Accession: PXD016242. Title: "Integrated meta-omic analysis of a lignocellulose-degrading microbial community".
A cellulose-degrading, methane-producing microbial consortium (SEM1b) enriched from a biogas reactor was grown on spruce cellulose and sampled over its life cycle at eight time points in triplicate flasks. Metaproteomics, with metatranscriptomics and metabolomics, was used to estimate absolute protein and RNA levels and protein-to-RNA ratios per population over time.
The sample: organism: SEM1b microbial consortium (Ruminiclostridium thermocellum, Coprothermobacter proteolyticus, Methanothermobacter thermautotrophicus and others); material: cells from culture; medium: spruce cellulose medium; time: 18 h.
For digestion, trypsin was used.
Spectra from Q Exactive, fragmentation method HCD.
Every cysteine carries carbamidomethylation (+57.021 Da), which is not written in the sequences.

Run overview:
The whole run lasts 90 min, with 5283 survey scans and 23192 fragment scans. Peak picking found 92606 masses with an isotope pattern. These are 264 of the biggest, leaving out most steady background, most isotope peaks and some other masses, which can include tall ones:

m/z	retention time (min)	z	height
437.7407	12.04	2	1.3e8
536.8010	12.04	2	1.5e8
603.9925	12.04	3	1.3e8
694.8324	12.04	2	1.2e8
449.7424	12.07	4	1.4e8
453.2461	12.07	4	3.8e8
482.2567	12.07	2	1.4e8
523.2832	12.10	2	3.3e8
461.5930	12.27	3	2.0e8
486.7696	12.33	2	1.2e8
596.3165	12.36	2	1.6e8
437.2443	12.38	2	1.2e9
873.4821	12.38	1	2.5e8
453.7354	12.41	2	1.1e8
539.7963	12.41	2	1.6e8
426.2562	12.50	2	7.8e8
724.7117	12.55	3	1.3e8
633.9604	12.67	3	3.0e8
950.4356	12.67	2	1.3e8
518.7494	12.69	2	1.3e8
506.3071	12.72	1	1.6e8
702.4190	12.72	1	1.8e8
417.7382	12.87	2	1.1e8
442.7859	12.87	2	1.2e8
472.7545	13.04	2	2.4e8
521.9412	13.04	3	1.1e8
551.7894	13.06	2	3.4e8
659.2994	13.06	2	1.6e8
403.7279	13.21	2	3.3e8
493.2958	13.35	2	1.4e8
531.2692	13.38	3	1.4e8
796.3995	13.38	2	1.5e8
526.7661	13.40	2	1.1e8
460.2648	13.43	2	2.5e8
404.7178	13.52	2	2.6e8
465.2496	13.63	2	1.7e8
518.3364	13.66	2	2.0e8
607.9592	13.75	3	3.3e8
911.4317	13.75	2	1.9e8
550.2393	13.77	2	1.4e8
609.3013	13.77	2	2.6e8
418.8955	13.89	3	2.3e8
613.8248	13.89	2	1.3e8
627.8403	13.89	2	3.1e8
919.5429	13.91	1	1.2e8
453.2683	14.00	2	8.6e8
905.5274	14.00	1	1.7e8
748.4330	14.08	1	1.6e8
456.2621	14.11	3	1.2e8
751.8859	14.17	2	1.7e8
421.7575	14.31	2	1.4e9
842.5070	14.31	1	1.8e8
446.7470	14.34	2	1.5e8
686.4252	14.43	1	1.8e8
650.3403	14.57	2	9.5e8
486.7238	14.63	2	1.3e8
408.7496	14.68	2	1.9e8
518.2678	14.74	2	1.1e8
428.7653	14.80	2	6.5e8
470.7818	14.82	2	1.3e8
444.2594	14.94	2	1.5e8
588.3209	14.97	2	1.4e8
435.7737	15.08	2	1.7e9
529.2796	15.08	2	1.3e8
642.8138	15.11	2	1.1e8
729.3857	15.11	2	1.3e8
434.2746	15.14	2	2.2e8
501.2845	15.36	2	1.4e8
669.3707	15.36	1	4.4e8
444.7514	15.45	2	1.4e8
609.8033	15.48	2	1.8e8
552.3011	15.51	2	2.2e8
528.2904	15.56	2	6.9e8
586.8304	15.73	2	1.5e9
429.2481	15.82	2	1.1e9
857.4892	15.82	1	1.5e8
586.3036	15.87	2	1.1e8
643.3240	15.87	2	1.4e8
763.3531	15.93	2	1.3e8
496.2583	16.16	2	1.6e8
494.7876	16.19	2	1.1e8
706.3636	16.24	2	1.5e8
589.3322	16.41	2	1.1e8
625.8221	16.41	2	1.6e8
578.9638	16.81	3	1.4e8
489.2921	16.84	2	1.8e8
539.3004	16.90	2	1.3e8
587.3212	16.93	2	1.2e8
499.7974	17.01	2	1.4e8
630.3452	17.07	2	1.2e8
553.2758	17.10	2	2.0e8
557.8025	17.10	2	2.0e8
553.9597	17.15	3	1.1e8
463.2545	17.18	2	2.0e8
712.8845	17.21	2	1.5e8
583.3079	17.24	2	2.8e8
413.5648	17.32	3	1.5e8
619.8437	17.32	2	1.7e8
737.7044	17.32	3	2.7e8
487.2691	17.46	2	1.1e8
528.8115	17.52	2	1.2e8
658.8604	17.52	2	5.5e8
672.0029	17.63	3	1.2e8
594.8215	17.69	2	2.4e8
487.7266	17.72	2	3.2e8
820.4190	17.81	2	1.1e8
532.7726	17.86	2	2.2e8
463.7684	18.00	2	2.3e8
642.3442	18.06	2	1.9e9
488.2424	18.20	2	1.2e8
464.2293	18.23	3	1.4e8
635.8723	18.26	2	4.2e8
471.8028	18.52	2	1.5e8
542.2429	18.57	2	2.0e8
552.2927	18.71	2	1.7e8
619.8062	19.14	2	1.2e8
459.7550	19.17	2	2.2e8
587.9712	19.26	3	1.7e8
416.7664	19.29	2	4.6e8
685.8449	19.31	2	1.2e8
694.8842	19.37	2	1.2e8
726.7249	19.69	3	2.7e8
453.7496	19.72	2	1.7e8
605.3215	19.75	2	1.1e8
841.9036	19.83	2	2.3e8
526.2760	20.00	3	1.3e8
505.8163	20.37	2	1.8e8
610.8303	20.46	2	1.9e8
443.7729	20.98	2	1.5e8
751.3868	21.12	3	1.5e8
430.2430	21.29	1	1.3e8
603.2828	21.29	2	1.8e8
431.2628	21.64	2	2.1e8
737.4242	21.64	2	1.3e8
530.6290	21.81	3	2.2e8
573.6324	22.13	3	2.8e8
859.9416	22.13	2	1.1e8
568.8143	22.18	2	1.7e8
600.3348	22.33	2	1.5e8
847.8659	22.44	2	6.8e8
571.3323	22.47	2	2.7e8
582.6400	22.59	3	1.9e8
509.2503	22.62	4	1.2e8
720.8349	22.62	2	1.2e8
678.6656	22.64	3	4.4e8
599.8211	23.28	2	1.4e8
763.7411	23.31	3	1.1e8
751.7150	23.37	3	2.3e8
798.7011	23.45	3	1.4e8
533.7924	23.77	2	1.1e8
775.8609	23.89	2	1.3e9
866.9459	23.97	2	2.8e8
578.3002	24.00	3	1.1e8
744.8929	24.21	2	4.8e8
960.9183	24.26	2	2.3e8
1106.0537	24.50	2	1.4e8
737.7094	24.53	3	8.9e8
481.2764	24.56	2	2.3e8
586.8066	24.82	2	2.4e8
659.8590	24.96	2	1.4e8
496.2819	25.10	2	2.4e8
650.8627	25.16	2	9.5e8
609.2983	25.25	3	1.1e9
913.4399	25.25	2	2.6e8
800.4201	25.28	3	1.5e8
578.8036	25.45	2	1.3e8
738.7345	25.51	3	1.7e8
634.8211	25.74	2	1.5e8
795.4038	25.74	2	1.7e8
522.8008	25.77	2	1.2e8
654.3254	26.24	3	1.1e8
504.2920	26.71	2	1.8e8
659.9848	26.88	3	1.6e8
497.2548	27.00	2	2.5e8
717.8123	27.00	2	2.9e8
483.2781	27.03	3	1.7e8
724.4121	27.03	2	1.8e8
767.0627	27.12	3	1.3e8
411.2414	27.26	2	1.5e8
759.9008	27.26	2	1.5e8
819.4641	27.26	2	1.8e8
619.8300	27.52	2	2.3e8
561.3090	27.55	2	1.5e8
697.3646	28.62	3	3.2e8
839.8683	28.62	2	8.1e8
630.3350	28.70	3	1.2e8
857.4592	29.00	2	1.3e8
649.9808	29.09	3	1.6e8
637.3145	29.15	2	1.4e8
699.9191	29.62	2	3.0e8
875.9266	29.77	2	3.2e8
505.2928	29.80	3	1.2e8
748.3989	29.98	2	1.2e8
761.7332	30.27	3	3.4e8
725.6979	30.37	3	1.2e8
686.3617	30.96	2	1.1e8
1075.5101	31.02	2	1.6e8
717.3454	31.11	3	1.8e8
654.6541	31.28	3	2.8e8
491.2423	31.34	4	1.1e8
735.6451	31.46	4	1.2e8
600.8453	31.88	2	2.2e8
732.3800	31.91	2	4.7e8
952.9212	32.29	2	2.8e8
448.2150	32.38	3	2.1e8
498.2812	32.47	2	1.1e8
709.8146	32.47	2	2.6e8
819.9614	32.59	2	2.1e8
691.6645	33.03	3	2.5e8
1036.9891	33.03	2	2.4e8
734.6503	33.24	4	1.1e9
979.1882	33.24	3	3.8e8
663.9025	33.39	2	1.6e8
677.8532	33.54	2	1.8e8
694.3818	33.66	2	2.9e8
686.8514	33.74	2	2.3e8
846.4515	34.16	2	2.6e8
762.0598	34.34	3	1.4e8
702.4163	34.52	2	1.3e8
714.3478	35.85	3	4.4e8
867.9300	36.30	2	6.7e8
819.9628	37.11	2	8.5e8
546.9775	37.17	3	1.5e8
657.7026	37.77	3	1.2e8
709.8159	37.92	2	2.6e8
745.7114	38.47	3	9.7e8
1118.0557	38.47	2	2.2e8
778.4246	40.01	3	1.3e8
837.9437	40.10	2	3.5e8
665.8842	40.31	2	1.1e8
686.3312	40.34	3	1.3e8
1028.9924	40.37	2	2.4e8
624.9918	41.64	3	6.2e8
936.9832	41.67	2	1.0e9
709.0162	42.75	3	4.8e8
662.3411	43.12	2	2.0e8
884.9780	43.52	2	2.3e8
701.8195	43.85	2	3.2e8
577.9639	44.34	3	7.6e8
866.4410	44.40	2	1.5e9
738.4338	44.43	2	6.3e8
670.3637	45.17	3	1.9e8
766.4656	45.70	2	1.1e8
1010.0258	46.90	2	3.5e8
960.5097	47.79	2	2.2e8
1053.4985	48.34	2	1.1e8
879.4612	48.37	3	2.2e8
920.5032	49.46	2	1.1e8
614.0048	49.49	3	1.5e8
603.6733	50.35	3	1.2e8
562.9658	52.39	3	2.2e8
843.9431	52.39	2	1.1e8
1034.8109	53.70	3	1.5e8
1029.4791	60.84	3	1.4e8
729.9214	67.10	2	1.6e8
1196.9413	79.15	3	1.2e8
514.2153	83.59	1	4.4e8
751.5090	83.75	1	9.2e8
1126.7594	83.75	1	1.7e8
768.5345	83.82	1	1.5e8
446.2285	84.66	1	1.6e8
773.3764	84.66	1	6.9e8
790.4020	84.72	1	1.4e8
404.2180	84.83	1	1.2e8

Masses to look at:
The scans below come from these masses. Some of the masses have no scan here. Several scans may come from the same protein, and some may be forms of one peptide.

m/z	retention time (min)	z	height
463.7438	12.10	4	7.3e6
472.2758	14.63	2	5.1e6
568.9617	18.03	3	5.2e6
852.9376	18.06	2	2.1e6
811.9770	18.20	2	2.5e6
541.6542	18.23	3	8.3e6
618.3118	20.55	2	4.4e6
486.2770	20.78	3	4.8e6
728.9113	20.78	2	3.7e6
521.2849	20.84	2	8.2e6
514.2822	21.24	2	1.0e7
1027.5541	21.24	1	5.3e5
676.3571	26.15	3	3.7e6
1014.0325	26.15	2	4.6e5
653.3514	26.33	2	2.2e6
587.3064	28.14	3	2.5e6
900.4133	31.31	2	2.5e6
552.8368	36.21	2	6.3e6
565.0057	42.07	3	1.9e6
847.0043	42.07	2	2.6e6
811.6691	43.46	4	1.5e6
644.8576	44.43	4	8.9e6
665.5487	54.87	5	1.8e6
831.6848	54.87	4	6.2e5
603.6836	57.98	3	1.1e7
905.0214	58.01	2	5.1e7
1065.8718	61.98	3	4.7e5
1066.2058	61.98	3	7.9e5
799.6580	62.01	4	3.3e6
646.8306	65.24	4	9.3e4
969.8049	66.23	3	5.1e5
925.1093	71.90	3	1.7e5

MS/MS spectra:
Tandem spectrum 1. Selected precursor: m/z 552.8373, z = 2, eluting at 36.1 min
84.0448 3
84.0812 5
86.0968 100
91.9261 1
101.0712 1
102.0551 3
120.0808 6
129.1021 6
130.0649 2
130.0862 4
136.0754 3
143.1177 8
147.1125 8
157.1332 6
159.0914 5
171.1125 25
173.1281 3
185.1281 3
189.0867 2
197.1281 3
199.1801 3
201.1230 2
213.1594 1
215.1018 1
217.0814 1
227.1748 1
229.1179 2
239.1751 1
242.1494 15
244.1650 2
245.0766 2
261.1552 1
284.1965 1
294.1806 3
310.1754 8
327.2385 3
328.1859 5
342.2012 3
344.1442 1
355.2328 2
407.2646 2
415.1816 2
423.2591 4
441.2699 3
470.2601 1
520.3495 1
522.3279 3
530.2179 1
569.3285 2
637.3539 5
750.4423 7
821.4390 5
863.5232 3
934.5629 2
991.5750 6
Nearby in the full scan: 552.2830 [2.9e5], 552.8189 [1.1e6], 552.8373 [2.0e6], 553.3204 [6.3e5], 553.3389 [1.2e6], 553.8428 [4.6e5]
Proposed sequence: LGALLDVLYK, 99%
Labelled peaks:
147.1125 → y(1)+
310.1754 → y(2)+
423.2591 → y(3)+
522.3279 → y(4)+
637.3539 → y(5)+
750.4423 → y(6)+
863.5232 → y(7)+
934.5629 → y(8)+
991.5750 → y(9)+
171.1125 → b(2)+
242.1494 → b(3)+
355.2328 → b(4)+
129.1021 → y(1)-H2O+
130.0862 → y(1)-NH3+
143.1177 → a(2)+
327.2385 → a(4)+
157.1332 → int. AL-CO
185.1281 → int. AL
199.1801 → int. LL-CO
201.1230 → int. LD-CO
213.1594 → int. VL
215.1018 → int. DV
227.1748 → int. LL
229.1179 → int. LD
328.1859 → int. LDV
342.2012 → int. LLD
441.2699 → int. LLDV
84.0812 → imm K-NH3
86.0968 → imm L/I
136.0754 → imm Y
Probably mixed in: IGIADDILFK, charge 2, m/z 552.82; its peaks: b(3)+ 284.1965, y(2)+ 294.1806, y(3)+ 407.2646, b(5)+ 470.2601, y(4)+ 520.3495, y(7)+ 821.4390

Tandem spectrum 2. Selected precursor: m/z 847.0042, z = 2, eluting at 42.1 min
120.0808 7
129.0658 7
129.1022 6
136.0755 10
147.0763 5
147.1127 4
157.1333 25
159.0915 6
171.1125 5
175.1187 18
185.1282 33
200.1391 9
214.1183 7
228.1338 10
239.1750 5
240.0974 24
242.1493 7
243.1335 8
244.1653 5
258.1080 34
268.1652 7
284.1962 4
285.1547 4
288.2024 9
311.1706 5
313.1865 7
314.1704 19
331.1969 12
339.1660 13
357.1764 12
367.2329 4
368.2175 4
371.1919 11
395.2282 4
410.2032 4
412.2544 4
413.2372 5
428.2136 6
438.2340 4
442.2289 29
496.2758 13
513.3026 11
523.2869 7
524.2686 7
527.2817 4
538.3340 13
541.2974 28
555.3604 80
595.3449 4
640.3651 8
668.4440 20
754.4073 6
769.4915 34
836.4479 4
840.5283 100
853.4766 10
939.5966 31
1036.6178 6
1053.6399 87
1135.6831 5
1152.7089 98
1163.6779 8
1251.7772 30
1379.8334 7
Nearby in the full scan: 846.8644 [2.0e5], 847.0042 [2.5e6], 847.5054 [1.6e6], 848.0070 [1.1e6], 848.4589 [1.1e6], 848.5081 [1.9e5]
Proposed sequence: ALEQVVNVATLPGILR, 99%
Labelled peaks:
175.1187 → y(1)+
288.2024 → y(2)+
555.3604 → y(5)+
668.4440 → y(6)+
769.4915 → y(7)+
840.5283 → y(8)+
939.5966 → y(9)+
1053.6399 → y(10)+
1152.7089 → y(11)+
1251.7772 → y(12)+
1379.8334 → y(13)+
185.1282 → b(2)+
314.1704 → b(3)+
442.2289 → b(4)+
541.2974 → b(5)+
640.3651 → b(6)+
754.4073 → b(7)+
853.4766 → b(8)+
538.3340 → y(5)-NH3+
412.2544 → y(8)-NH3++
1036.6178 → y(10)-NH3+
1135.6831 → y(11)-NH3+
523.2869 → b(5)-H2O+
524.2686 → b(5)-NH3+
836.4479 → b(8)-NH3+
157.1333 → a(2)+
513.3026 → a(5)+
171.1125 → int. VA
200.1391 → int. QV-CO
214.1183 → int. VN
228.1338 → int. QV
240.0974 → int. EQ-H2O
243.1335 → int. LE
258.1080 → int. EQ
268.1652 → int. LPG
284.1962 → int. GIL
285.1547 → int. NVA
313.1865 → int. VVN
339.1660 → int. EQV-H2O
357.1764 → int. EQV
371.1919 → int. LEQ

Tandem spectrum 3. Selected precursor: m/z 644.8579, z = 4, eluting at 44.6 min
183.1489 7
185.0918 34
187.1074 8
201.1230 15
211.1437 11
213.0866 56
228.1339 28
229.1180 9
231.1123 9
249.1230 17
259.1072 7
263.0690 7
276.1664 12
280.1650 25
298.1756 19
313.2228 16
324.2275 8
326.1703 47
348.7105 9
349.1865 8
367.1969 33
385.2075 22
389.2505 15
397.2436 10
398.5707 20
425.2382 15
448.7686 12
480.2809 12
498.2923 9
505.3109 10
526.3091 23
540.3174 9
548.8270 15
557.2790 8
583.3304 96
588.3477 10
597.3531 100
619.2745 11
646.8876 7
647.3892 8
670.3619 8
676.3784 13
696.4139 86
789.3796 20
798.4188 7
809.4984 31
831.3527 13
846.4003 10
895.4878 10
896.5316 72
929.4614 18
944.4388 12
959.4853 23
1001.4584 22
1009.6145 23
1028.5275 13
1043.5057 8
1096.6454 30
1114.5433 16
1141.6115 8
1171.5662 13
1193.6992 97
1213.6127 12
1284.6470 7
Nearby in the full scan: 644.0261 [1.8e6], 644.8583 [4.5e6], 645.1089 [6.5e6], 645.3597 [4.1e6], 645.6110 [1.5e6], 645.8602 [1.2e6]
Proposed sequence: unidentified

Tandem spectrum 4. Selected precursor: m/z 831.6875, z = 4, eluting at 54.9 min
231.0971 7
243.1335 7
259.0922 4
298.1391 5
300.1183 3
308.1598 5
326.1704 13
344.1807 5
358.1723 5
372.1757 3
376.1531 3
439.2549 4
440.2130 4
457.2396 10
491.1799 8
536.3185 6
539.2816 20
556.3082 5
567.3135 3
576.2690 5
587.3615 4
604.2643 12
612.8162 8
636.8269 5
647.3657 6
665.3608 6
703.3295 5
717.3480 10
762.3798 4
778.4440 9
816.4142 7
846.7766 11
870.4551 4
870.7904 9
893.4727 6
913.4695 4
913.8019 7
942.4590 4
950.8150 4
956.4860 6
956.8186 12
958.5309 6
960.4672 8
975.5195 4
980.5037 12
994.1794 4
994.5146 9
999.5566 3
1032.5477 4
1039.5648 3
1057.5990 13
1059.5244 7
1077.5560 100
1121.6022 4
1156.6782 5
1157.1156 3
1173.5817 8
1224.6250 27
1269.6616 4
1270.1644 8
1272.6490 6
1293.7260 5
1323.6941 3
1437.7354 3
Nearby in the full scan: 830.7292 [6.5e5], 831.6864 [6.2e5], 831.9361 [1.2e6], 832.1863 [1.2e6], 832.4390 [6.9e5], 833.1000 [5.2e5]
Proposed sequence: ETLLEEAPEAYKDVDEVVHVVEELGLNRK, 90%
Labelled peaks:
587.3615 → y(5)+
958.5309 → y(8)+
1057.5990 → y(9)+
1293.7260 → y(11)+
647.3657 → y(11)++
975.5195 → y(17)++
1039.5648 → y(18)++
1269.6616 → y(22)++
846.7766 → y(22)+++
870.4551 → y(23)+++
913.4695 → y(24)+++
956.4860 → y(25)+++
994.1794 → y(26)+++
231.0971 → b(2)+
344.1807 → b(3)+
326.1704 → b(3)-H2O+
439.2549 → b(4)-H2O+
298.1391 → int. EAP
372.1757 → int. LEE
870.7904 → y(23)+++ M+1
913.8019 → y(24)+++ M+1
956.8186 → y(25)+++ M+1
994.5146 → y(26)+++ M+1
1270.1644 → y(22)++ M+1

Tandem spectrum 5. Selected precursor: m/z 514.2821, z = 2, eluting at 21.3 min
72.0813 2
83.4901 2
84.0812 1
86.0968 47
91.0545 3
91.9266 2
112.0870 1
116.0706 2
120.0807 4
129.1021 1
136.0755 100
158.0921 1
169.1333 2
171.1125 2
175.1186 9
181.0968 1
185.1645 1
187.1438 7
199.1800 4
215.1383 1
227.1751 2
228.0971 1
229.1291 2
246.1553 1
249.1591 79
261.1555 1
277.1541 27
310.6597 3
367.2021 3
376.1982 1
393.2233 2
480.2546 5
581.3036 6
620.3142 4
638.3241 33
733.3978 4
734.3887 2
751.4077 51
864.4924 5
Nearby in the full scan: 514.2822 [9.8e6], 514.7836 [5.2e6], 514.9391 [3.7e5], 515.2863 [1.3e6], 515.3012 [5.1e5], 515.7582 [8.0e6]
Proposed sequence: YLLGTSFAR, 99%
Labelled peaks:
175.1186 → y(1)+
246.1553 → y(2)+
393.2233 → y(3)+
480.2546 → y(4)+
581.3036 → y(5)+
638.3241 → y(6)+
751.4077 → y(7)+
864.4924 → y(8)+
277.1541 → b(2)+
158.0921 → y(1)-NH3+
229.1291 → y(2)-NH3+
376.1982 → y(3)-NH3+
620.3142 → y(6)-H2O+
310.6597 → y(6)-H2O++
733.3978 → y(7)-H2O+
734.3887 → y(7)-NH3+
367.2021 → y(7)-H2O++
249.1591 → a(2)+
171.1125 → int. LG
199.1800 → int. LL-CO
227.1751 → int. LL
86.0968 → imm L/I
112.0870 → imm R-NH3
120.0807 → imm F
136.0755 → imm Y

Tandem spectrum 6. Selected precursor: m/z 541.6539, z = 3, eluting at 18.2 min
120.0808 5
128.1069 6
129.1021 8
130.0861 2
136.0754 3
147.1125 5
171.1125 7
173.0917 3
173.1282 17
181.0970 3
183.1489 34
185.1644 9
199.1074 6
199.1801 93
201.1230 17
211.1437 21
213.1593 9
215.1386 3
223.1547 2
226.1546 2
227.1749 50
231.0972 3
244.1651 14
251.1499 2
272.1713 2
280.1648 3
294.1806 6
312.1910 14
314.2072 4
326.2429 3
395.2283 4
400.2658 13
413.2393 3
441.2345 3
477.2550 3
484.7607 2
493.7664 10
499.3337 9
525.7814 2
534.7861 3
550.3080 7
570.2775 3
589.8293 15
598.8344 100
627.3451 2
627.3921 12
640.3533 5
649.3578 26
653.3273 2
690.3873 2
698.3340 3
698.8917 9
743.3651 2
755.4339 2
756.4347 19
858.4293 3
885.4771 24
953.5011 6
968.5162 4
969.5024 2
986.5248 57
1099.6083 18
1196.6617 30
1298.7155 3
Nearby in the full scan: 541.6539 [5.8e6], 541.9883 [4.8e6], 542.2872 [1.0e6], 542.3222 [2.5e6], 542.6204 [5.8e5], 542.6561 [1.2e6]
Proposed sequence: LLVTPLTEEQVRPK, 99%
Labelled peaks:
147.1125 → y(1)+
244.1651 → y(2)+
400.2658 → y(3)+
499.3337 → y(4)+
627.3921 → y(5)+
756.4347 → y(6)+
885.4771 → y(7)+
986.5248 → y(8)+
493.7664 → y(8)++
1099.6083 → y(9)+
550.3080 → y(9)++
1196.6617 → y(10)+
598.8344 → y(10)++
649.3578 → y(11)++
698.8917 → y(12)++
755.4339 → y(13)++
227.1749 → b(2)+
326.2429 → b(3)+
129.1021 → y(1)-H2O+
130.0861 → y(1)-NH3+
226.1546 → y(2)-H2O+
968.5162 → y(8)-H2O+
969.5024 → y(8)-NH3+
484.7607 → y(8)-H2O++
589.8293 → y(10)-H2O++
640.3533 → y(11)-H2O++
199.1801 → a(2)+
171.1125 → int. TP-CO
173.1282 → int. VT-CO
181.0970 → int. TP-H2O
183.1489 → int. PL-CO
185.1644 → int. LV-CO
199.1074 → int. TP
201.1230 → int. VT
211.1437 → int. PL
213.1593 → int. LV
215.1386 → int. LT
231.0972 → int. TE
294.1806 → int. TPL-H2O
312.1910 → int. TPL
314.2072 → int. LVT
413.2393 → int. TPLT
441.2345 → int. PLTE
570.2775 → int. PLTEE
698.3340 → int. PLTEEQ

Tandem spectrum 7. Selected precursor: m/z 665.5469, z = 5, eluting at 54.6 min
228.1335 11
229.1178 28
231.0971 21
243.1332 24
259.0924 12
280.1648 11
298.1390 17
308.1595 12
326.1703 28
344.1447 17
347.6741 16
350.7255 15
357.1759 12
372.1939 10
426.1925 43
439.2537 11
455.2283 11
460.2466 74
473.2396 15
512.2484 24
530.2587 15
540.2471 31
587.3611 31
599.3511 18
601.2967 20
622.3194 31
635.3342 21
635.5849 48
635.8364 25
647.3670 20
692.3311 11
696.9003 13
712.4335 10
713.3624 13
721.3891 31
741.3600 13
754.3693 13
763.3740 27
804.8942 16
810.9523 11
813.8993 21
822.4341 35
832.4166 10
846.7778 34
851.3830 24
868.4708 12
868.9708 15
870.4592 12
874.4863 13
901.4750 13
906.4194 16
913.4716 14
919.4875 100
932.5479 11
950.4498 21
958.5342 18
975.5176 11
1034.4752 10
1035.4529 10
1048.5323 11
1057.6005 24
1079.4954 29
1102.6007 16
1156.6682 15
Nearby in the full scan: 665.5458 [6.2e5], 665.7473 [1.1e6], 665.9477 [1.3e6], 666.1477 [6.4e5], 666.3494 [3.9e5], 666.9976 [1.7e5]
The same neutral mass as scan 4, in a different charge state and at about the same time. The peaks in common include that scan's y(5)+, y(8)+, y(9)+, y(11)++, y(17)++, y(22)+++, y(23)+++ and y(24)+++.
Proposed sequence: ETLLEEAPEAYKDVDEVVHVVEELGLNRK, 99%
Labelled peaks:
587.3611 → y(5)+
350.7255 → y(6)++
958.5342 → y(8)+
1057.6005 → y(9)+
1156.6682 → y(10)+
647.3670 → y(11)++
696.9003 → y(12)++
810.9523 → y(14)++
868.4708 → y(15)++
975.5176 → y(17)++
846.7778 → y(22)+++
870.4592 → y(23)+++
913.4716 → y(24)+++
231.0971 → b(2)+
832.4166 → b(22)+++
326.1703 → b(3)-H2O+
439.2537 → b(4)-H2O+
298.1390 → int. EAP
344.1447 → int. VDE
868.9708 → y(15)++ M+1

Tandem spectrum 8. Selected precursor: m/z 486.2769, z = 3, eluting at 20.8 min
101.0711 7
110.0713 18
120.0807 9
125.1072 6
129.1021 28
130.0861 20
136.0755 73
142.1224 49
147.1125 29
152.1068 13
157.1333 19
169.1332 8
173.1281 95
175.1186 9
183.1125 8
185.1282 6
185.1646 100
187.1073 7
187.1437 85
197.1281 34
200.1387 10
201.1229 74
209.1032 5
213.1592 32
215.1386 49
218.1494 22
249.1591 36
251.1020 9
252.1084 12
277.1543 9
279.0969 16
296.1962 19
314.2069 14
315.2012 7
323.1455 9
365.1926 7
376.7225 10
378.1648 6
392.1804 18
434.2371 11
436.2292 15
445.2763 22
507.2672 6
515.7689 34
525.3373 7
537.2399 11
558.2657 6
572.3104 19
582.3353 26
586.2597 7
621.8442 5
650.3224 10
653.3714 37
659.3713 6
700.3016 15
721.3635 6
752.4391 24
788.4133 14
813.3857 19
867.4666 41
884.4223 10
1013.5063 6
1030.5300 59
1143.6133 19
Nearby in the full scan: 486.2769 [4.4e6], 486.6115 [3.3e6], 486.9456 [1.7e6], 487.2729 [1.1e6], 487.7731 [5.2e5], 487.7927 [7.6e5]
Proposed sequence: ITVIYDVAHNIAK, 99%
Labelled peaks:
147.1125 → y(1)+
218.1494 → y(2)+
445.2763 → y(4)+
582.3353 → y(5)+
653.3714 → y(6)+
752.4391 → y(7)+
376.7225 → y(7)++
867.4666 → y(8)+
434.2371 → y(8)++
1030.5300 → y(9)+
515.7689 → y(9)++
1143.6133 → y(10)+
572.3104 → y(10)++
621.8442 → y(11)++
215.1386 → b(2)+
314.2069 → b(3)+
129.1021 → y(1)-H2O+
130.0861 → y(1)-NH3+
200.1387 → y(2)-H2O+
201.1229 → y(2)-NH3+
1013.5063 → y(9)-NH3+
197.1281 → b(2)-H2O+
296.1962 → b(3)-H2O+
187.1437 → a(2)+
157.1333 → int. IA-CO
185.1282 → int. IA
185.1646 → int. VI-CO
209.1032 → int. AH
213.1592 → int. VI
249.1591 → int. IY-CO
251.1020 → int. YD-CO
252.1084 → int. HN
277.1543 → int. IY
279.0969 → int. YD
323.1455 → int. AHN
365.1926 → int. HNI
378.1648 → int. YDV
392.1804 → int. IYD
436.2292 → int. AHNI
110.0713 → imm H
136.0755 → imm Y

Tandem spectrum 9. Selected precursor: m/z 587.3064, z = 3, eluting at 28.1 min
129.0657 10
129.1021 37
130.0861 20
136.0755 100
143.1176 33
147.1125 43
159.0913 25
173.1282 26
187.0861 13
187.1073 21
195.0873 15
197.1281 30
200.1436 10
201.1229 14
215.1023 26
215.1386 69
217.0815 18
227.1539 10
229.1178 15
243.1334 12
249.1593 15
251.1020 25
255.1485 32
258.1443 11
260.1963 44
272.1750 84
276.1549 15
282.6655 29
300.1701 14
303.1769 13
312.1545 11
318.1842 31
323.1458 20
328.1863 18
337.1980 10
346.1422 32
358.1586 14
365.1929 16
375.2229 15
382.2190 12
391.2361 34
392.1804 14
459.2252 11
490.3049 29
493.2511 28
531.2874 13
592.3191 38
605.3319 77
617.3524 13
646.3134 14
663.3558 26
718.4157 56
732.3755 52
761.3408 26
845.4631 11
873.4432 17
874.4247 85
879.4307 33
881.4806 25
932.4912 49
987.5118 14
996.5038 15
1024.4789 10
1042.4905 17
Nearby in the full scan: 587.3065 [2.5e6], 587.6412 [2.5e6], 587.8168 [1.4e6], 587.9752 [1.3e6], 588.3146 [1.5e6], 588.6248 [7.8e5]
Proposed sequence: GLGHQVATDYIDVMLK, 99%
Labelled peaks:
147.1125 → y(1)+
260.1963 → y(2)+
391.2361 → y(3)+
490.3049 → y(4)+
605.3319 → y(5)+
718.4157 → y(6)+
881.4806 → y(7)+
996.5038 → y(8)+
365.1929 → b(4)+
493.2511 → b(5)+
592.3191 → b(6)+
663.3558 → b(7)+
879.4307 → b(9)+
1042.4905 → b(10)+
129.1021 → y(1)-H2O+
130.0861 → y(1)-NH3+
1024.4789 → b(10)-H2O+
143.1176 → a(2)+
337.1980 → a(4)+
323.1458 → int. GHQ
328.1863 → int. IDV
346.1422 → int. DVM
392.1804 → int. DYI
459.2252 → int. IDVM
136.0755 → imm Y

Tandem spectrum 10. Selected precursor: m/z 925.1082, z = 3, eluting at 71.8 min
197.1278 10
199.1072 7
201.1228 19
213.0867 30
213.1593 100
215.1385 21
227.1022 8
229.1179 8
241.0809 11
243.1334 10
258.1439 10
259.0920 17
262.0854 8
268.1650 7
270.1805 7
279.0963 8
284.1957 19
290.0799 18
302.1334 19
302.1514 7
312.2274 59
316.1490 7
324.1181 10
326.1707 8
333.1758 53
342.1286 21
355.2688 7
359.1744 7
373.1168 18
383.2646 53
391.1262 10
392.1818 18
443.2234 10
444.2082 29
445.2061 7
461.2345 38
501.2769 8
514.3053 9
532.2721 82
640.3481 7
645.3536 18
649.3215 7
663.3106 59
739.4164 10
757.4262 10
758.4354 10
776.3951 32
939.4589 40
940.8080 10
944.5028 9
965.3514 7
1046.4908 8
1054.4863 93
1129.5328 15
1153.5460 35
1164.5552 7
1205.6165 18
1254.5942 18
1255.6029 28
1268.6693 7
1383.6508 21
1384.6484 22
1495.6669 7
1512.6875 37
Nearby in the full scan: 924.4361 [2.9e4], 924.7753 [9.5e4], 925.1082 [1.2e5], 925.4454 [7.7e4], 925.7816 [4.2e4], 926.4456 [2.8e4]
Proposed sequence: unassigned

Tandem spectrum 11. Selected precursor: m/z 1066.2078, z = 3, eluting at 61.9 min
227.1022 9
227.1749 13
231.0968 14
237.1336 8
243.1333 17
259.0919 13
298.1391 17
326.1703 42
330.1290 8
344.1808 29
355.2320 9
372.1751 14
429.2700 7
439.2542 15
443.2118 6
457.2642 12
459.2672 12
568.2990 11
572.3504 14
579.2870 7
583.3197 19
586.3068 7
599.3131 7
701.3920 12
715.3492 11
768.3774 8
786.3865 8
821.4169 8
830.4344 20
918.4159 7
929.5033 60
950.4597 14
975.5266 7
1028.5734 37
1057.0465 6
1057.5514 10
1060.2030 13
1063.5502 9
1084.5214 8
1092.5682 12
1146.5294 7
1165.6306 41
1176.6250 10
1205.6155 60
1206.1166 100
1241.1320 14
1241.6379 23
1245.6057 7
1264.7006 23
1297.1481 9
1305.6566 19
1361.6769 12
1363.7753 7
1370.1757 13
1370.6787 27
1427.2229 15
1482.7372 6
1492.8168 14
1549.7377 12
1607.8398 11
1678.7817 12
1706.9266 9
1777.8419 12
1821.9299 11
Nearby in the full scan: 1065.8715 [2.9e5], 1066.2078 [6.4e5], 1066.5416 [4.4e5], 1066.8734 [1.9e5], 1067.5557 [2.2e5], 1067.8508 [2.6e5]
Proposed sequence: ETLLEEAPEAYKDVDEVVHVVEELGLNR with an M+1 precursor, 99%
Labelled peaks:
459.2672 → y(4)+
572.3504 → y(5)+
701.3920 → y(6)+
830.4344 → y(7)+
929.5033 → y(8)+
1028.5734 → y(9)+
1165.6306 → y(10)+
583.3197 → y(10)++
1264.7006 → y(11)+
1363.7753 → y(12)+
1492.8168 → y(13)+
1607.8398 → y(14)+
1821.9299 → y(16)+
1057.0465 → y(18)++
1092.5682 → y(19)++
1205.6155 → y(21)++
1241.1320 → y(22)++
1305.6566 → y(23)++
1370.1757 → y(24)++
231.0968 → b(2)+
344.1808 → b(3)+
457.2642 → b(4)+
586.3068 → b(5)+
715.3492 → b(6)+
786.3865 → b(7)+
1084.5214 → b(19)++
1297.1481 → y(23)-NH3++
326.1703 → b(3)-H2O+
439.2542 → b(4)-H2O+
568.2990 → b(5)-H2O+
768.3774 → b(7)-H2O+
429.2700 → a(4)+
1060.2030 → precursor-NH3+++
227.1022 → int. PE
227.1749 → int. LL
237.1336 → int. VH
243.1333 → int. LE
259.0919 → int. EE
298.1391 → int. EAP
330.1290 → int. EEA
372.1751 → int. LEE
443.2118 → int. LEEA
1057.5514 → y(18)++ M+1
1206.1166 → y(21)++ M+1
1241.6379 → y(22)++ M+1
1370.6787 → y(24)++ M+1

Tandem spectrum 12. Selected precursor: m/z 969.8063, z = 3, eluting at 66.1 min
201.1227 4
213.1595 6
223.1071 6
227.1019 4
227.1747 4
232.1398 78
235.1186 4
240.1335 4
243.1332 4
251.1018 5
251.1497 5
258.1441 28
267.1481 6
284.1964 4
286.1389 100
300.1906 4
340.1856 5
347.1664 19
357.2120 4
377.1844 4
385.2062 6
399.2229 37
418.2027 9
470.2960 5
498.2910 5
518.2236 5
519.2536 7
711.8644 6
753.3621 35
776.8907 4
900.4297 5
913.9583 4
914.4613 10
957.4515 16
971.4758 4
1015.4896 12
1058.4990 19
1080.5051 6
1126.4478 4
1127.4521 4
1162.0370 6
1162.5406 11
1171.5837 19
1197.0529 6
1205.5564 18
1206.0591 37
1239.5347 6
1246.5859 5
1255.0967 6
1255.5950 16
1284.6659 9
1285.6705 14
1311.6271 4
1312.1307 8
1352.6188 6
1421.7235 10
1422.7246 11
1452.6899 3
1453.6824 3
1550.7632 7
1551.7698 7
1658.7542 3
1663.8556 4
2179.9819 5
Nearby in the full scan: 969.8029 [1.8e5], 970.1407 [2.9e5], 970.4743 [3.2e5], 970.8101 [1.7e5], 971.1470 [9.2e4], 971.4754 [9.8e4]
Proposed sequence: not identified

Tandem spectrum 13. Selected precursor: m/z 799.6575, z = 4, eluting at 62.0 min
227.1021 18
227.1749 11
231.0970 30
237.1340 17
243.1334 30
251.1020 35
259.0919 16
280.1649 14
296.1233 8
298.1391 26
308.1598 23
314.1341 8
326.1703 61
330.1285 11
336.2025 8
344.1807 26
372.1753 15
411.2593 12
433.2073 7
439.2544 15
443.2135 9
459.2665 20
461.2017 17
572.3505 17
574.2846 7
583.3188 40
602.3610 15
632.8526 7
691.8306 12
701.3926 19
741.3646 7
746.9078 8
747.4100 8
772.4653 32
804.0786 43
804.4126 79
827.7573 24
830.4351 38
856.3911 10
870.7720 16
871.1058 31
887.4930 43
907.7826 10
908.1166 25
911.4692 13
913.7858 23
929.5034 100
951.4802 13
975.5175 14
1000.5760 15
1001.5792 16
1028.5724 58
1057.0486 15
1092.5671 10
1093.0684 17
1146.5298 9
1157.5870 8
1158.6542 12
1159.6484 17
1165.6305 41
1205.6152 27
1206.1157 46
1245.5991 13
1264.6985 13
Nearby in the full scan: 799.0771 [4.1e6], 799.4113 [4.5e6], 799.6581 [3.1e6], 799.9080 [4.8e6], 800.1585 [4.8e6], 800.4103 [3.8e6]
Against scan 7, this peptide measures about 128.10 Da lighter. Recurring here: scan 7's b(2)+. Shifted by that mass, divided by the ion's charge: that scan's y(5)+ to 459.2665 (y(4)+ here), y(8)+ to 830.4351 (y(7)+ here), y(9)+ to 929.5034 (y(8)+ here), y(10)+ to 1028.5724 (y(9)+ here), y(11)++ to 583.3188 (y(10)++ here).
Proposed sequence: ETLLEEAPEAYKDVDEVVHVVEELGLNR, 99%
Labelled peaks:
459.2665 → y(4)+
572.3505 → y(5)+
701.3926 → y(6)+
830.4351 → y(7)+
929.5034 → y(8)+
1028.5724 → y(9)+
1165.6305 → y(10)+
583.3188 → y(10)++
1264.6985 → y(11)+
632.8526 → y(11)++
746.9078 → y(13)++
911.4692 → y(16)++
975.5175 → y(17)++
1057.0486 → y(18)++
1092.5671 → y(19)++
1205.6152 → y(21)++
804.0786 → y(21)+++
827.7573 → y(22)+++
870.7720 → y(23)+++
913.7858 → y(24)+++
951.4802 → y(25)+++
231.0970 → b(2)+
344.1807 → b(3)+
326.1703 → b(3)-H2O+
439.2544 → b(4)-H2O+
227.1021 → int. PE
227.1749 → int. LL
237.1340 → int. VH
243.1334 → int. LE
259.0919 → int. EE
298.1391 → int. EAP
330.1285 → int. EEA
336.2025 → int. VVH
372.1753 → int. LEE
443.2135 → int. LEEA
461.2017 → int. PEAY
747.4100 → y(13)++ M+1
804.4126 → y(21)+++ M+1
871.1058 → y(23)+++ M+1
1093.0684 → y(19)++ M+1
1206.1157 → y(21)++ M+1

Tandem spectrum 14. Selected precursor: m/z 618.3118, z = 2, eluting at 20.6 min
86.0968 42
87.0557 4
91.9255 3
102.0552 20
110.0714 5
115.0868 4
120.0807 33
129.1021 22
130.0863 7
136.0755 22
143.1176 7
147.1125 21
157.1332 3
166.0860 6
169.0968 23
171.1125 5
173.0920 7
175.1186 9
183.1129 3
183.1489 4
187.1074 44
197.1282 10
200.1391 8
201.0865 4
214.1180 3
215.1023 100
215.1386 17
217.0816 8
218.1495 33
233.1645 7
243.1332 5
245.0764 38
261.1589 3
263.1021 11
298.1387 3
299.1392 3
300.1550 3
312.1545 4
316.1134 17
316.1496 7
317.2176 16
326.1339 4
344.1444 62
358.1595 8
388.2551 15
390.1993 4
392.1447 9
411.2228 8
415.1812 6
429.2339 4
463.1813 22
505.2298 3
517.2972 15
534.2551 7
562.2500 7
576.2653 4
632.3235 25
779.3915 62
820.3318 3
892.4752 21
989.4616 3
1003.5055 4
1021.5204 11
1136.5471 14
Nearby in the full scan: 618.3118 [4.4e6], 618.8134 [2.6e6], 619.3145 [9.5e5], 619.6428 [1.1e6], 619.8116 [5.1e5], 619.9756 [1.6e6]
Proposed sequence: VDEIFDEAVAK, 99%
Labelled peaks:
147.1125 → y(1)+
218.1495 → y(2)+
317.2176 → y(3)+
388.2551 → y(4)+
517.2972 → y(5)+
632.3235 → y(6)+
779.3915 → y(7)+
390.1993 → y(7)++
892.4752 → y(8)+
1021.5204 → y(9)+
1136.5471 → y(10)+
215.1023 → b(2)+
344.1444 → b(3)+
129.1021 → y(1)-H2O+
130.0863 → y(1)-NH3+
200.1391 → y(2)-H2O+
1003.5055 → y(9)-H2O+
326.1339 → b(3)-H2O+
187.1074 → a(2)+
316.1496 → a(3)+
143.1176 → int. AV-CO
171.1125 → int. AV
173.0920 → int. EA-CO
201.0865 → int. EA
215.1386 → int. EI-CO
217.0816 → int. DE-CO
233.1645 → int. IF-CO
243.1332 → int. EI
245.0764 → int. DE
261.1589 → int. IF
263.1021 → int. FD
300.1550 → int. EAV
316.1134 → int. DEA
358.1595 → int. DEI
392.1447 → int. FDE
415.1812 → int. DEAV
463.1813 → int. FDEA
505.2298 → int. DEIF
86.0968 → imm L/I
102.0552 → imm E
120.0807 → imm F

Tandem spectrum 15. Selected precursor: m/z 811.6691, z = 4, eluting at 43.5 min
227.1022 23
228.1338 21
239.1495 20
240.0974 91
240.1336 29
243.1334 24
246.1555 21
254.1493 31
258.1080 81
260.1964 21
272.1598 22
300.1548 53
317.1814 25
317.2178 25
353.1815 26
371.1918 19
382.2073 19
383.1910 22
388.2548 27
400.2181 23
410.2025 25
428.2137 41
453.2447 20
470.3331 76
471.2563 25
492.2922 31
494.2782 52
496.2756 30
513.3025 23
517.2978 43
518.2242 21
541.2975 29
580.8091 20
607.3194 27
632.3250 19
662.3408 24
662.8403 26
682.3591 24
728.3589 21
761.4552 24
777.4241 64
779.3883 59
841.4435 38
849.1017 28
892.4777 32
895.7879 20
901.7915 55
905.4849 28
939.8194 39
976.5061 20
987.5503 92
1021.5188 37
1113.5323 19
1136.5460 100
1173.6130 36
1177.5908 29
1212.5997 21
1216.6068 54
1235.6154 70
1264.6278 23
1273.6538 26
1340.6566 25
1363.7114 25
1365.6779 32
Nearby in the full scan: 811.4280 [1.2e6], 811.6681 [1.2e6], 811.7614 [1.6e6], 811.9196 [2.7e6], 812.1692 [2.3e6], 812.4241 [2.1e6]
Against scan 14, the neutral mass is about 2008.04 Da heavier. Shared peaks include scan 14's y(3)+, y(4)+, y(5)+, y(6)+, y(7)+, y(8)+, y(9)+ and y(10)+.
Proposed sequence: GLEQLGTLGSGNHFLEVQKVDEIFDEAVAK, 99%
Labelled peaks:
317.2178 → y(3)+
388.2548 → y(4)+
517.2978 → y(5)+
632.3250 → y(6)+
779.3883 → y(7)+
892.4777 → y(8)+
1021.5188 → y(9)+
1136.5460 → y(10)+
1235.6154 → y(11)+
1363.7114 → y(12)+
682.3591 → y(12)++
1216.6068 → y(22)++
849.1017 → y(23)+++
901.7915 → y(25)+++
300.1548 → b(3)+
428.2137 → b(4)+
541.2975 → b(5)+
1264.6278 → b(13)+
410.2025 → b(4)-H2O+
272.1598 → a(3)+
400.2181 → a(4)+
513.3025 → a(5)+
353.1815 → int. LEQ-H2O
371.1918 → int. LEQ
471.2563 → int. QKVD

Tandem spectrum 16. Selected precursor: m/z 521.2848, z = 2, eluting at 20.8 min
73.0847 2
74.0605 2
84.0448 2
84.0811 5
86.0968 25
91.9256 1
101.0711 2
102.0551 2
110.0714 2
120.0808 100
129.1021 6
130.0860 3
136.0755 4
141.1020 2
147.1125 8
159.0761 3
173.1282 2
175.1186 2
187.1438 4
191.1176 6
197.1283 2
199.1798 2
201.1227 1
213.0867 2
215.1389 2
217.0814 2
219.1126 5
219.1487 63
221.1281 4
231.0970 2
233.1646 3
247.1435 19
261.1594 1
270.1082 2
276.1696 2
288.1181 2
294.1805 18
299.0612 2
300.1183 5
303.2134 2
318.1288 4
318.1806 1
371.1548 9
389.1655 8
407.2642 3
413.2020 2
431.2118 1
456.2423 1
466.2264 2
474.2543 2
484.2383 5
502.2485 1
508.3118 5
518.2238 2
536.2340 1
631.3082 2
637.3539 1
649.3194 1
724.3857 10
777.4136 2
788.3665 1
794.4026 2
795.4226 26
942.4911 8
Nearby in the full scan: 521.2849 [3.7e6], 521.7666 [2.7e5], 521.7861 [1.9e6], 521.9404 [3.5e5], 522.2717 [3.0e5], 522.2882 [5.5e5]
Proposed sequence: VFASETIFK, 99%
Labelled peaks:
147.1125 → y(1)+
294.1805 → y(2)+
407.2642 → y(3)+
508.3118 → y(4)+
637.3539 → y(5)+
724.3857 → y(6)+
795.4226 → y(7)+
942.4911 → y(8)+
247.1435 → b(2)+
318.1806 → b(3)+
129.1021 → y(1)-H2O+
130.0860 → y(1)-NH3+
276.1696 → y(2)-H2O+
777.4136 → y(7)-H2O+
219.1487 → a(2)+
159.0761 → int. AS
187.1438 → int. TI-CO
191.1176 → int. FA-CO
197.1283 → int. TI-H2O
213.0867 → int. ET-H2O
215.1389 → int. TI
217.0814 → int. SE
219.1126 → int. FA
231.0970 → int. ET
233.1646 → int. IF-CO
261.1594 → int. IF
270.1082 → int. ASE-H2O
288.1181 → int. ASE
300.1183 → int. SET-H2O
318.1288 → int. SET
389.1655 → int. ASET
431.2118 → int. SETI
74.0605 → imm T
84.0448 → imm E-H2O
84.0811 → imm K-NH3
86.0968 → imm L/I
102.0551 → imm E
120.0808 → imm F

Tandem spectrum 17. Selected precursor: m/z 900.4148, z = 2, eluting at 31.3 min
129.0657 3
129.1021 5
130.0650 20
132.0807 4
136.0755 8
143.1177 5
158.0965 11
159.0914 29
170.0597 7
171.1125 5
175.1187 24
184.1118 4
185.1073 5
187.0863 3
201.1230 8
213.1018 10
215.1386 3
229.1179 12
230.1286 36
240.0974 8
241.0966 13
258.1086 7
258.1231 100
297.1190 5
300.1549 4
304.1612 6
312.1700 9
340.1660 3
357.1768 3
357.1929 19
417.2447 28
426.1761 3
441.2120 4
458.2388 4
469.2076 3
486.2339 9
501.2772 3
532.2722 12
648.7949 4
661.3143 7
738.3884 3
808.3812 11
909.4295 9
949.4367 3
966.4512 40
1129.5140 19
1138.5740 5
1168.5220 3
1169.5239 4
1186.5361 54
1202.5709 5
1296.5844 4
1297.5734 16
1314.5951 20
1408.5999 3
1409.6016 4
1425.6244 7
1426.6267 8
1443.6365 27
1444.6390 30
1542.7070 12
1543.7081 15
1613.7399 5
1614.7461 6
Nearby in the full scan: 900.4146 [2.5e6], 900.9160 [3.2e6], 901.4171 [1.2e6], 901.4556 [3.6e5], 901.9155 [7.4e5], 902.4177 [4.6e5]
Proposed sequence: WAVEQGYGTFEDLER, 99%
Labelled peaks:
175.1187 → y(1)+
304.1612 → y(2)+
417.2447 → y(3)+
532.2722 → y(4)+
661.3143 → y(5)+
808.3812 → y(6)+
909.4295 → y(7)+
966.4512 → y(8)+
1129.5140 → y(9)+
1186.5361 → y(10)+
1314.5951 → y(11)+
1443.6365 → y(12)+
1542.7070 → y(13)+
1613.7399 → y(14)+
258.1231 → b(2)+
357.1929 → b(3)+
486.2339 → b(4)+
1168.5220 → y(10)-H2O+
1296.5844 → y(11)-H2O+
1297.5734 → y(11)-NH3+
648.7949 → y(11)-H2O++
1425.6244 → y(12)-H2O+
230.1286 → a(2)+
458.2388 → a(4)+
143.1177 → int. AV-CO
171.1125 → int. AV
201.1230 → int. VE-CO
229.1179 → int. VE
240.0974 → int. EQ-H2O
258.1086 → int. EQ
300.1549 → int. AVE
357.1768 → int. VEQ
469.2076 → int. YGTF
136.0755 → imm Y
159.0914 → imm W
1169.5239 → y(10)-H2O+ M+1
1426.6267 → y(12)-H2O+ M+1
1444.6390 → y(12)+ M+1
1543.7081 → y(13)+ M+1
1614.7461 → y(14)+ M+1

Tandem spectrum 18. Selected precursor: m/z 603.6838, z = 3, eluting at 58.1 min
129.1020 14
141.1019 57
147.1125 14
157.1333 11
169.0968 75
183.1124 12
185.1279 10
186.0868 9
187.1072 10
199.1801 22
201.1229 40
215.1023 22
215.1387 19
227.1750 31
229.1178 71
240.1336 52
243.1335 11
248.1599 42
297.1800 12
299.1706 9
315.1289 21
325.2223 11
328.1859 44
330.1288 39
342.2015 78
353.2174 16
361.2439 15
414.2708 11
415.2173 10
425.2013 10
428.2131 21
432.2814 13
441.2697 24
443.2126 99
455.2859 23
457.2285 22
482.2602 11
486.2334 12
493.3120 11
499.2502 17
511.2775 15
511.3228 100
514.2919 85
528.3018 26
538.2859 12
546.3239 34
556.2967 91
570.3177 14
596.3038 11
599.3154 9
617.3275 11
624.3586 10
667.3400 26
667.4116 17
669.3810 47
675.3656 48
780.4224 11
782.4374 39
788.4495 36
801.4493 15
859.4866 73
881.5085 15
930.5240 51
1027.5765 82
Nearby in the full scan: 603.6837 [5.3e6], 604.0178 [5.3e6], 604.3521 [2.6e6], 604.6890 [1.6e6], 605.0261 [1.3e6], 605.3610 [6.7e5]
Proposed sequence: VDVNKLIEEKLGGGPIK, 90%
Labelled peaks:
147.1125 → y(1)+
414.2708 → y(4)+
1027.5765 → y(10)+
514.2919 → y(10)++
215.1023 → b(2)+
428.2131 → b(4)+
129.1020 → y(1)-H2O+
881.5085 → y(9)-NH3+
187.1072 → a(2)+

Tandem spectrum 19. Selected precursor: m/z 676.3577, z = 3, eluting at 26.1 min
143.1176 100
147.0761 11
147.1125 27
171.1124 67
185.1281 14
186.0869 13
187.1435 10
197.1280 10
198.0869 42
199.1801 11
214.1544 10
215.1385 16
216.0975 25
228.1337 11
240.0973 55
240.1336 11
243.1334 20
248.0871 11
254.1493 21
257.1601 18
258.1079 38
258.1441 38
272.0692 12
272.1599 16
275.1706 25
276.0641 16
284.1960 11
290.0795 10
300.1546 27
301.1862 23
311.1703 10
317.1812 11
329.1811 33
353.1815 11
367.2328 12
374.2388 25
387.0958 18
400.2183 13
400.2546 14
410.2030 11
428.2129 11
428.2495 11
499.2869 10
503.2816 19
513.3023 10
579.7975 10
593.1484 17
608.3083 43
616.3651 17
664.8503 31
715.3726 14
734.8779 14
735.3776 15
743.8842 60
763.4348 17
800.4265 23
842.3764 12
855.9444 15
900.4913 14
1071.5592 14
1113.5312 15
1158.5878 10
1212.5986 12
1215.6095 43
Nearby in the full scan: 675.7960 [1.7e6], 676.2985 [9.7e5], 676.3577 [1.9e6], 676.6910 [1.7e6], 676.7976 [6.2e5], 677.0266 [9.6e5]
Compared with scan 15, the neutral mass is about 1216.60 Da lighter. Shared peaks include scan 15's b(3)+ and b(4)+. Moved by the same mass, divided by the ion's charge: scan 15's y(12)+ to 147.1125 (y(1)+ here), y(22)++ to 608.3083 (y(11)++ here).
Proposed sequence: GLEQLGTLGSGNHFLEVQK, 99%
Labelled peaks:
147.1125 → y(1)+
275.1706 → y(2)+
374.2388 → y(3)+
503.2816 → y(4)+
616.3651 → y(5)+
763.4348 → y(6)+
900.4913 → y(7)+
1071.5592 → y(9)+
1158.5878 → y(10)+
579.7975 → y(10)++
1215.6095 → y(11)+
608.3083 → y(11)++
664.8503 → y(12)++
715.3726 → y(13)++
743.8842 → y(14)++
800.4265 → y(15)++
171.1124 → b(2)+
300.1546 → b(3)+
428.2129 → b(4)+
257.1601 → y(2)-H2O+
258.1441 → y(2)-NH3+
734.8779 → y(14)-H2O++
735.3776 → y(14)-NH3++
855.9444 → y(16)-NH3++
410.2030 → b(4)-H2O+
143.1176 → a(2)+
272.1599 → a(3)+
400.2183 → a(4)+
187.1435 → int. TL-CO
197.1280 → int. TL-H2O
215.1385 → int. TL
228.1337 → int. VQ
240.0973 → int. EQ-H2O
243.1334 → int. LE
258.1079 → int. EQ
329.1811 → int. GTLG

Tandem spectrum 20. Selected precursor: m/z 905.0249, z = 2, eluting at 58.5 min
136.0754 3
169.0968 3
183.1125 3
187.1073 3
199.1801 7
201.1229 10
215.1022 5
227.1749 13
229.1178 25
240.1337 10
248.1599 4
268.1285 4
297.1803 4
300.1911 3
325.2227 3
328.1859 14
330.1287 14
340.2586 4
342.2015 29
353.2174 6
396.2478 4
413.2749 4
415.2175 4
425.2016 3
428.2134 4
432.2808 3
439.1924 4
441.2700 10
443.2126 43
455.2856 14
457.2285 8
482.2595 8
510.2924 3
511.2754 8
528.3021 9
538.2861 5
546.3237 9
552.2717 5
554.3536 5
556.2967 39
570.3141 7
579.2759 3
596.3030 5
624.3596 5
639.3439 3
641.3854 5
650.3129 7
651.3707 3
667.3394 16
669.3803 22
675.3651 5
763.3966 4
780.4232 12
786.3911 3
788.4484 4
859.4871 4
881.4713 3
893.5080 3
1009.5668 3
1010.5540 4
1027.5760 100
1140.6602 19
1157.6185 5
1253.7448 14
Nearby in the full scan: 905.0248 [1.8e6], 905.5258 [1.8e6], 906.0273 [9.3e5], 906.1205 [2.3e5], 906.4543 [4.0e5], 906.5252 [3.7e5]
The same neutral mass as scan 18, at another charge and at about the same time. Shared peaks include that scan's b(2)+, b(4)+ and y(10)+.
Proposed sequence: VDVNKLIEEKLGGGPIK, 90%
Labelled peaks:
1027.5760 → y(10)+
1140.6602 → y(11)+
1253.7448 → y(12)+
215.1022 → b(2)+
428.2134 → b(4)+
1009.5668 → y(10)-H2O+
1010.5540 → y(10)-NH3+
893.5080 → b(8)-H2O+
187.1073 → a(2)+

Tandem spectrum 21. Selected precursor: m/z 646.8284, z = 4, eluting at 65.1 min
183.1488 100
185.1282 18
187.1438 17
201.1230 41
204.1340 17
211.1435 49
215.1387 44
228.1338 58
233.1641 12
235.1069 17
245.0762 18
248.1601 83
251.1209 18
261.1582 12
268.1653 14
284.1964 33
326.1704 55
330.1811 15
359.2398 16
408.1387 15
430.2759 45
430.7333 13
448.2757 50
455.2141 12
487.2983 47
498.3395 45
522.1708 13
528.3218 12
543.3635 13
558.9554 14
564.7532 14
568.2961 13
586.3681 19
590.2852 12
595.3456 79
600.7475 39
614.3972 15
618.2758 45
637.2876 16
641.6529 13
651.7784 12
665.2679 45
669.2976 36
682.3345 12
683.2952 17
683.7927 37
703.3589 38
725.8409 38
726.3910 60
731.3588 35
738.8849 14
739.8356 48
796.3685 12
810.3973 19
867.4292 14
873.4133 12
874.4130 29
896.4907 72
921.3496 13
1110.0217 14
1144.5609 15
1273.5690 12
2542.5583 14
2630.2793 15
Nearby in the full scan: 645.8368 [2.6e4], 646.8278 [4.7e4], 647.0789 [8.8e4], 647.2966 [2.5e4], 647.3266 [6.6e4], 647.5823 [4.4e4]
Proposed sequence: not identified

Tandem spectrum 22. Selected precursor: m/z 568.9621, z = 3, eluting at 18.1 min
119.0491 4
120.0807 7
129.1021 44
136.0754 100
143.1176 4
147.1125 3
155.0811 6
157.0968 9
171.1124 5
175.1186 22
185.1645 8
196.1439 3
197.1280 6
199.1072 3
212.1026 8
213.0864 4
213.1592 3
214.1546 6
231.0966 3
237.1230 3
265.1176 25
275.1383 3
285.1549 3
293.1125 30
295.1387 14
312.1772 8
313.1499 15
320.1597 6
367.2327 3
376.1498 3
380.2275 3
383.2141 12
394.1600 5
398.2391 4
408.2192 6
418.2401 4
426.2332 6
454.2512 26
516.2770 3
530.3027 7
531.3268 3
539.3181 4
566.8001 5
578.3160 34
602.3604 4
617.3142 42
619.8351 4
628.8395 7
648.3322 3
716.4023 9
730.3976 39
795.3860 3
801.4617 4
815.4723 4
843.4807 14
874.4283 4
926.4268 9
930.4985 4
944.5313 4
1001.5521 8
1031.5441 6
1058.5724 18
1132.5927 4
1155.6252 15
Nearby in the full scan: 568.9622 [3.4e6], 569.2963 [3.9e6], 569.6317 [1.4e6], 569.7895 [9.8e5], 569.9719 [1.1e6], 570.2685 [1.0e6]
Proposed sequence: GVYETPGGTILYAAHR, 99%
Labelled peaks:
175.1186 → y(1)+
312.1772 → y(2)+
383.2141 → y(3)+
454.2512 → y(4)+
617.3142 → y(5)+
730.3976 → y(6)+
843.4807 → y(7)+
944.5313 → y(8)+
1001.5521 → y(9)+
1058.5724 → y(10)+
1155.6252 → y(11)+
578.3160 → y(11)++
628.8395 → y(12)++
157.0968 → b(2)+
320.1597 → b(3)+
619.8351 → y(12)-H2O++
129.1021 → a(2)+
155.0811 → int. PG
171.1124 → int. TP-CO
199.1072 → int. TP
212.1026 → int. PGG
213.0864 → int. ET-H2O
231.0966 → int. ET
265.1176 → int. YE-CO
293.1125 → int. YE
313.1499 → int. TPGG
376.1498 → int. YET-H2O
394.1600 → int. YET
426.2332 → int. PGGTI
539.3181 → int. PGGTIL
136.0754 → imm Y

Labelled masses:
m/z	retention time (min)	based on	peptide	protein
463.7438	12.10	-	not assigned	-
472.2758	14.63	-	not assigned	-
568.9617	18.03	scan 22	GVYETPGGTILYAAHR	argG
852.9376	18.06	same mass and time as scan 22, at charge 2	GVYETPGGTILYAAHR	argG
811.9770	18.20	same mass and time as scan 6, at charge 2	LLVTPLTEEQVRPK	rtcB
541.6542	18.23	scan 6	LLVTPLTEEQVRPK	rtcB
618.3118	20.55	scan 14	VDEIFDEAVAK	rtcB
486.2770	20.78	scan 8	ITVIYDVAHNIAK	rtcB
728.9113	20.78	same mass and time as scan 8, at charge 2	ITVIYDVAHNIAK	rtcB
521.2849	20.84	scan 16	VFASETIFK	rtcB
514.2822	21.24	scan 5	YLLGTSFAR	argG
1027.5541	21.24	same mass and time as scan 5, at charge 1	YLLGTSFAR	argG
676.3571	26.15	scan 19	GLEQLGTLGSGNHFLEVQK	rtcB
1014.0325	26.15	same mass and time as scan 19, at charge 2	GLEQLGTLGSGNHFLEVQK	rtcB
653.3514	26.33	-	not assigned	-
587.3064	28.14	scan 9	GLGHQVATDYIDVMLK	rtcB
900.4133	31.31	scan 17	WAVEQGYGTFEDLER	rtcB
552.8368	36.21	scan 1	LGALLDVLYK	rtcB
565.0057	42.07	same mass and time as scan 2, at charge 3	ALEQVVNVATLPGILR	rtcB
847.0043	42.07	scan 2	ALEQVVNVATLPGILR	rtcB
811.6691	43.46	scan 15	GLEQLGTLGSGNHFLEVQKVDEIFDEAVAK	rtcB
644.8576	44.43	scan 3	not assigned	-
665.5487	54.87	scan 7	ETLLEEAPEAYKDVDEVVHVVEELGLNRK	rtcB
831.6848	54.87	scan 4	ETLLEEAPEAYKDVDEVVHVVEELGLNRK	rtcB
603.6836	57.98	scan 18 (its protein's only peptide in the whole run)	VDVNKLIEEKLGGGPIK	rsmA (rests on one peptide)
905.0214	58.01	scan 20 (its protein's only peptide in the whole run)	VDVNKLIEEKLGGGPIK	rsmA (rests on one peptide)
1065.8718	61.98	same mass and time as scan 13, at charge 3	ETLLEEAPEAYKDVDEVVHVVEELGLNR	rtcB
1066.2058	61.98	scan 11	ETLLEEAPEAYKDVDEVVHVVEELGLNR with an M+1 precursor	rtcB
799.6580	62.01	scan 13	ETLLEEAPEAYKDVDEVVHVVEELGLNR	rtcB
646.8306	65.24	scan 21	not assigned	-
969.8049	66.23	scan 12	not assigned	-
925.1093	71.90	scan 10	not assigned	-

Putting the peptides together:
- Scans 1, 2, 4, 6, 7, 8, 9, 11, 13, 14, 15, 16, 17 and 19: 12 peptides of tRNA-splicing ligase RtcB (rtcB, B5Y888, Coprothermobacter proteolyticus). These scans cover residues 26-34, 41-56, 100-123, 152-166, 189-218, 237-252, 317-329 and 437-465 of its 477 residues.
- Scans 5 and 22: 2 peptides of Argininosuccinate synthase (argG, A3DBU1, Acetivibrio thermocellus). These scans cover residues 88-96 and 273-288 of its 405 residues.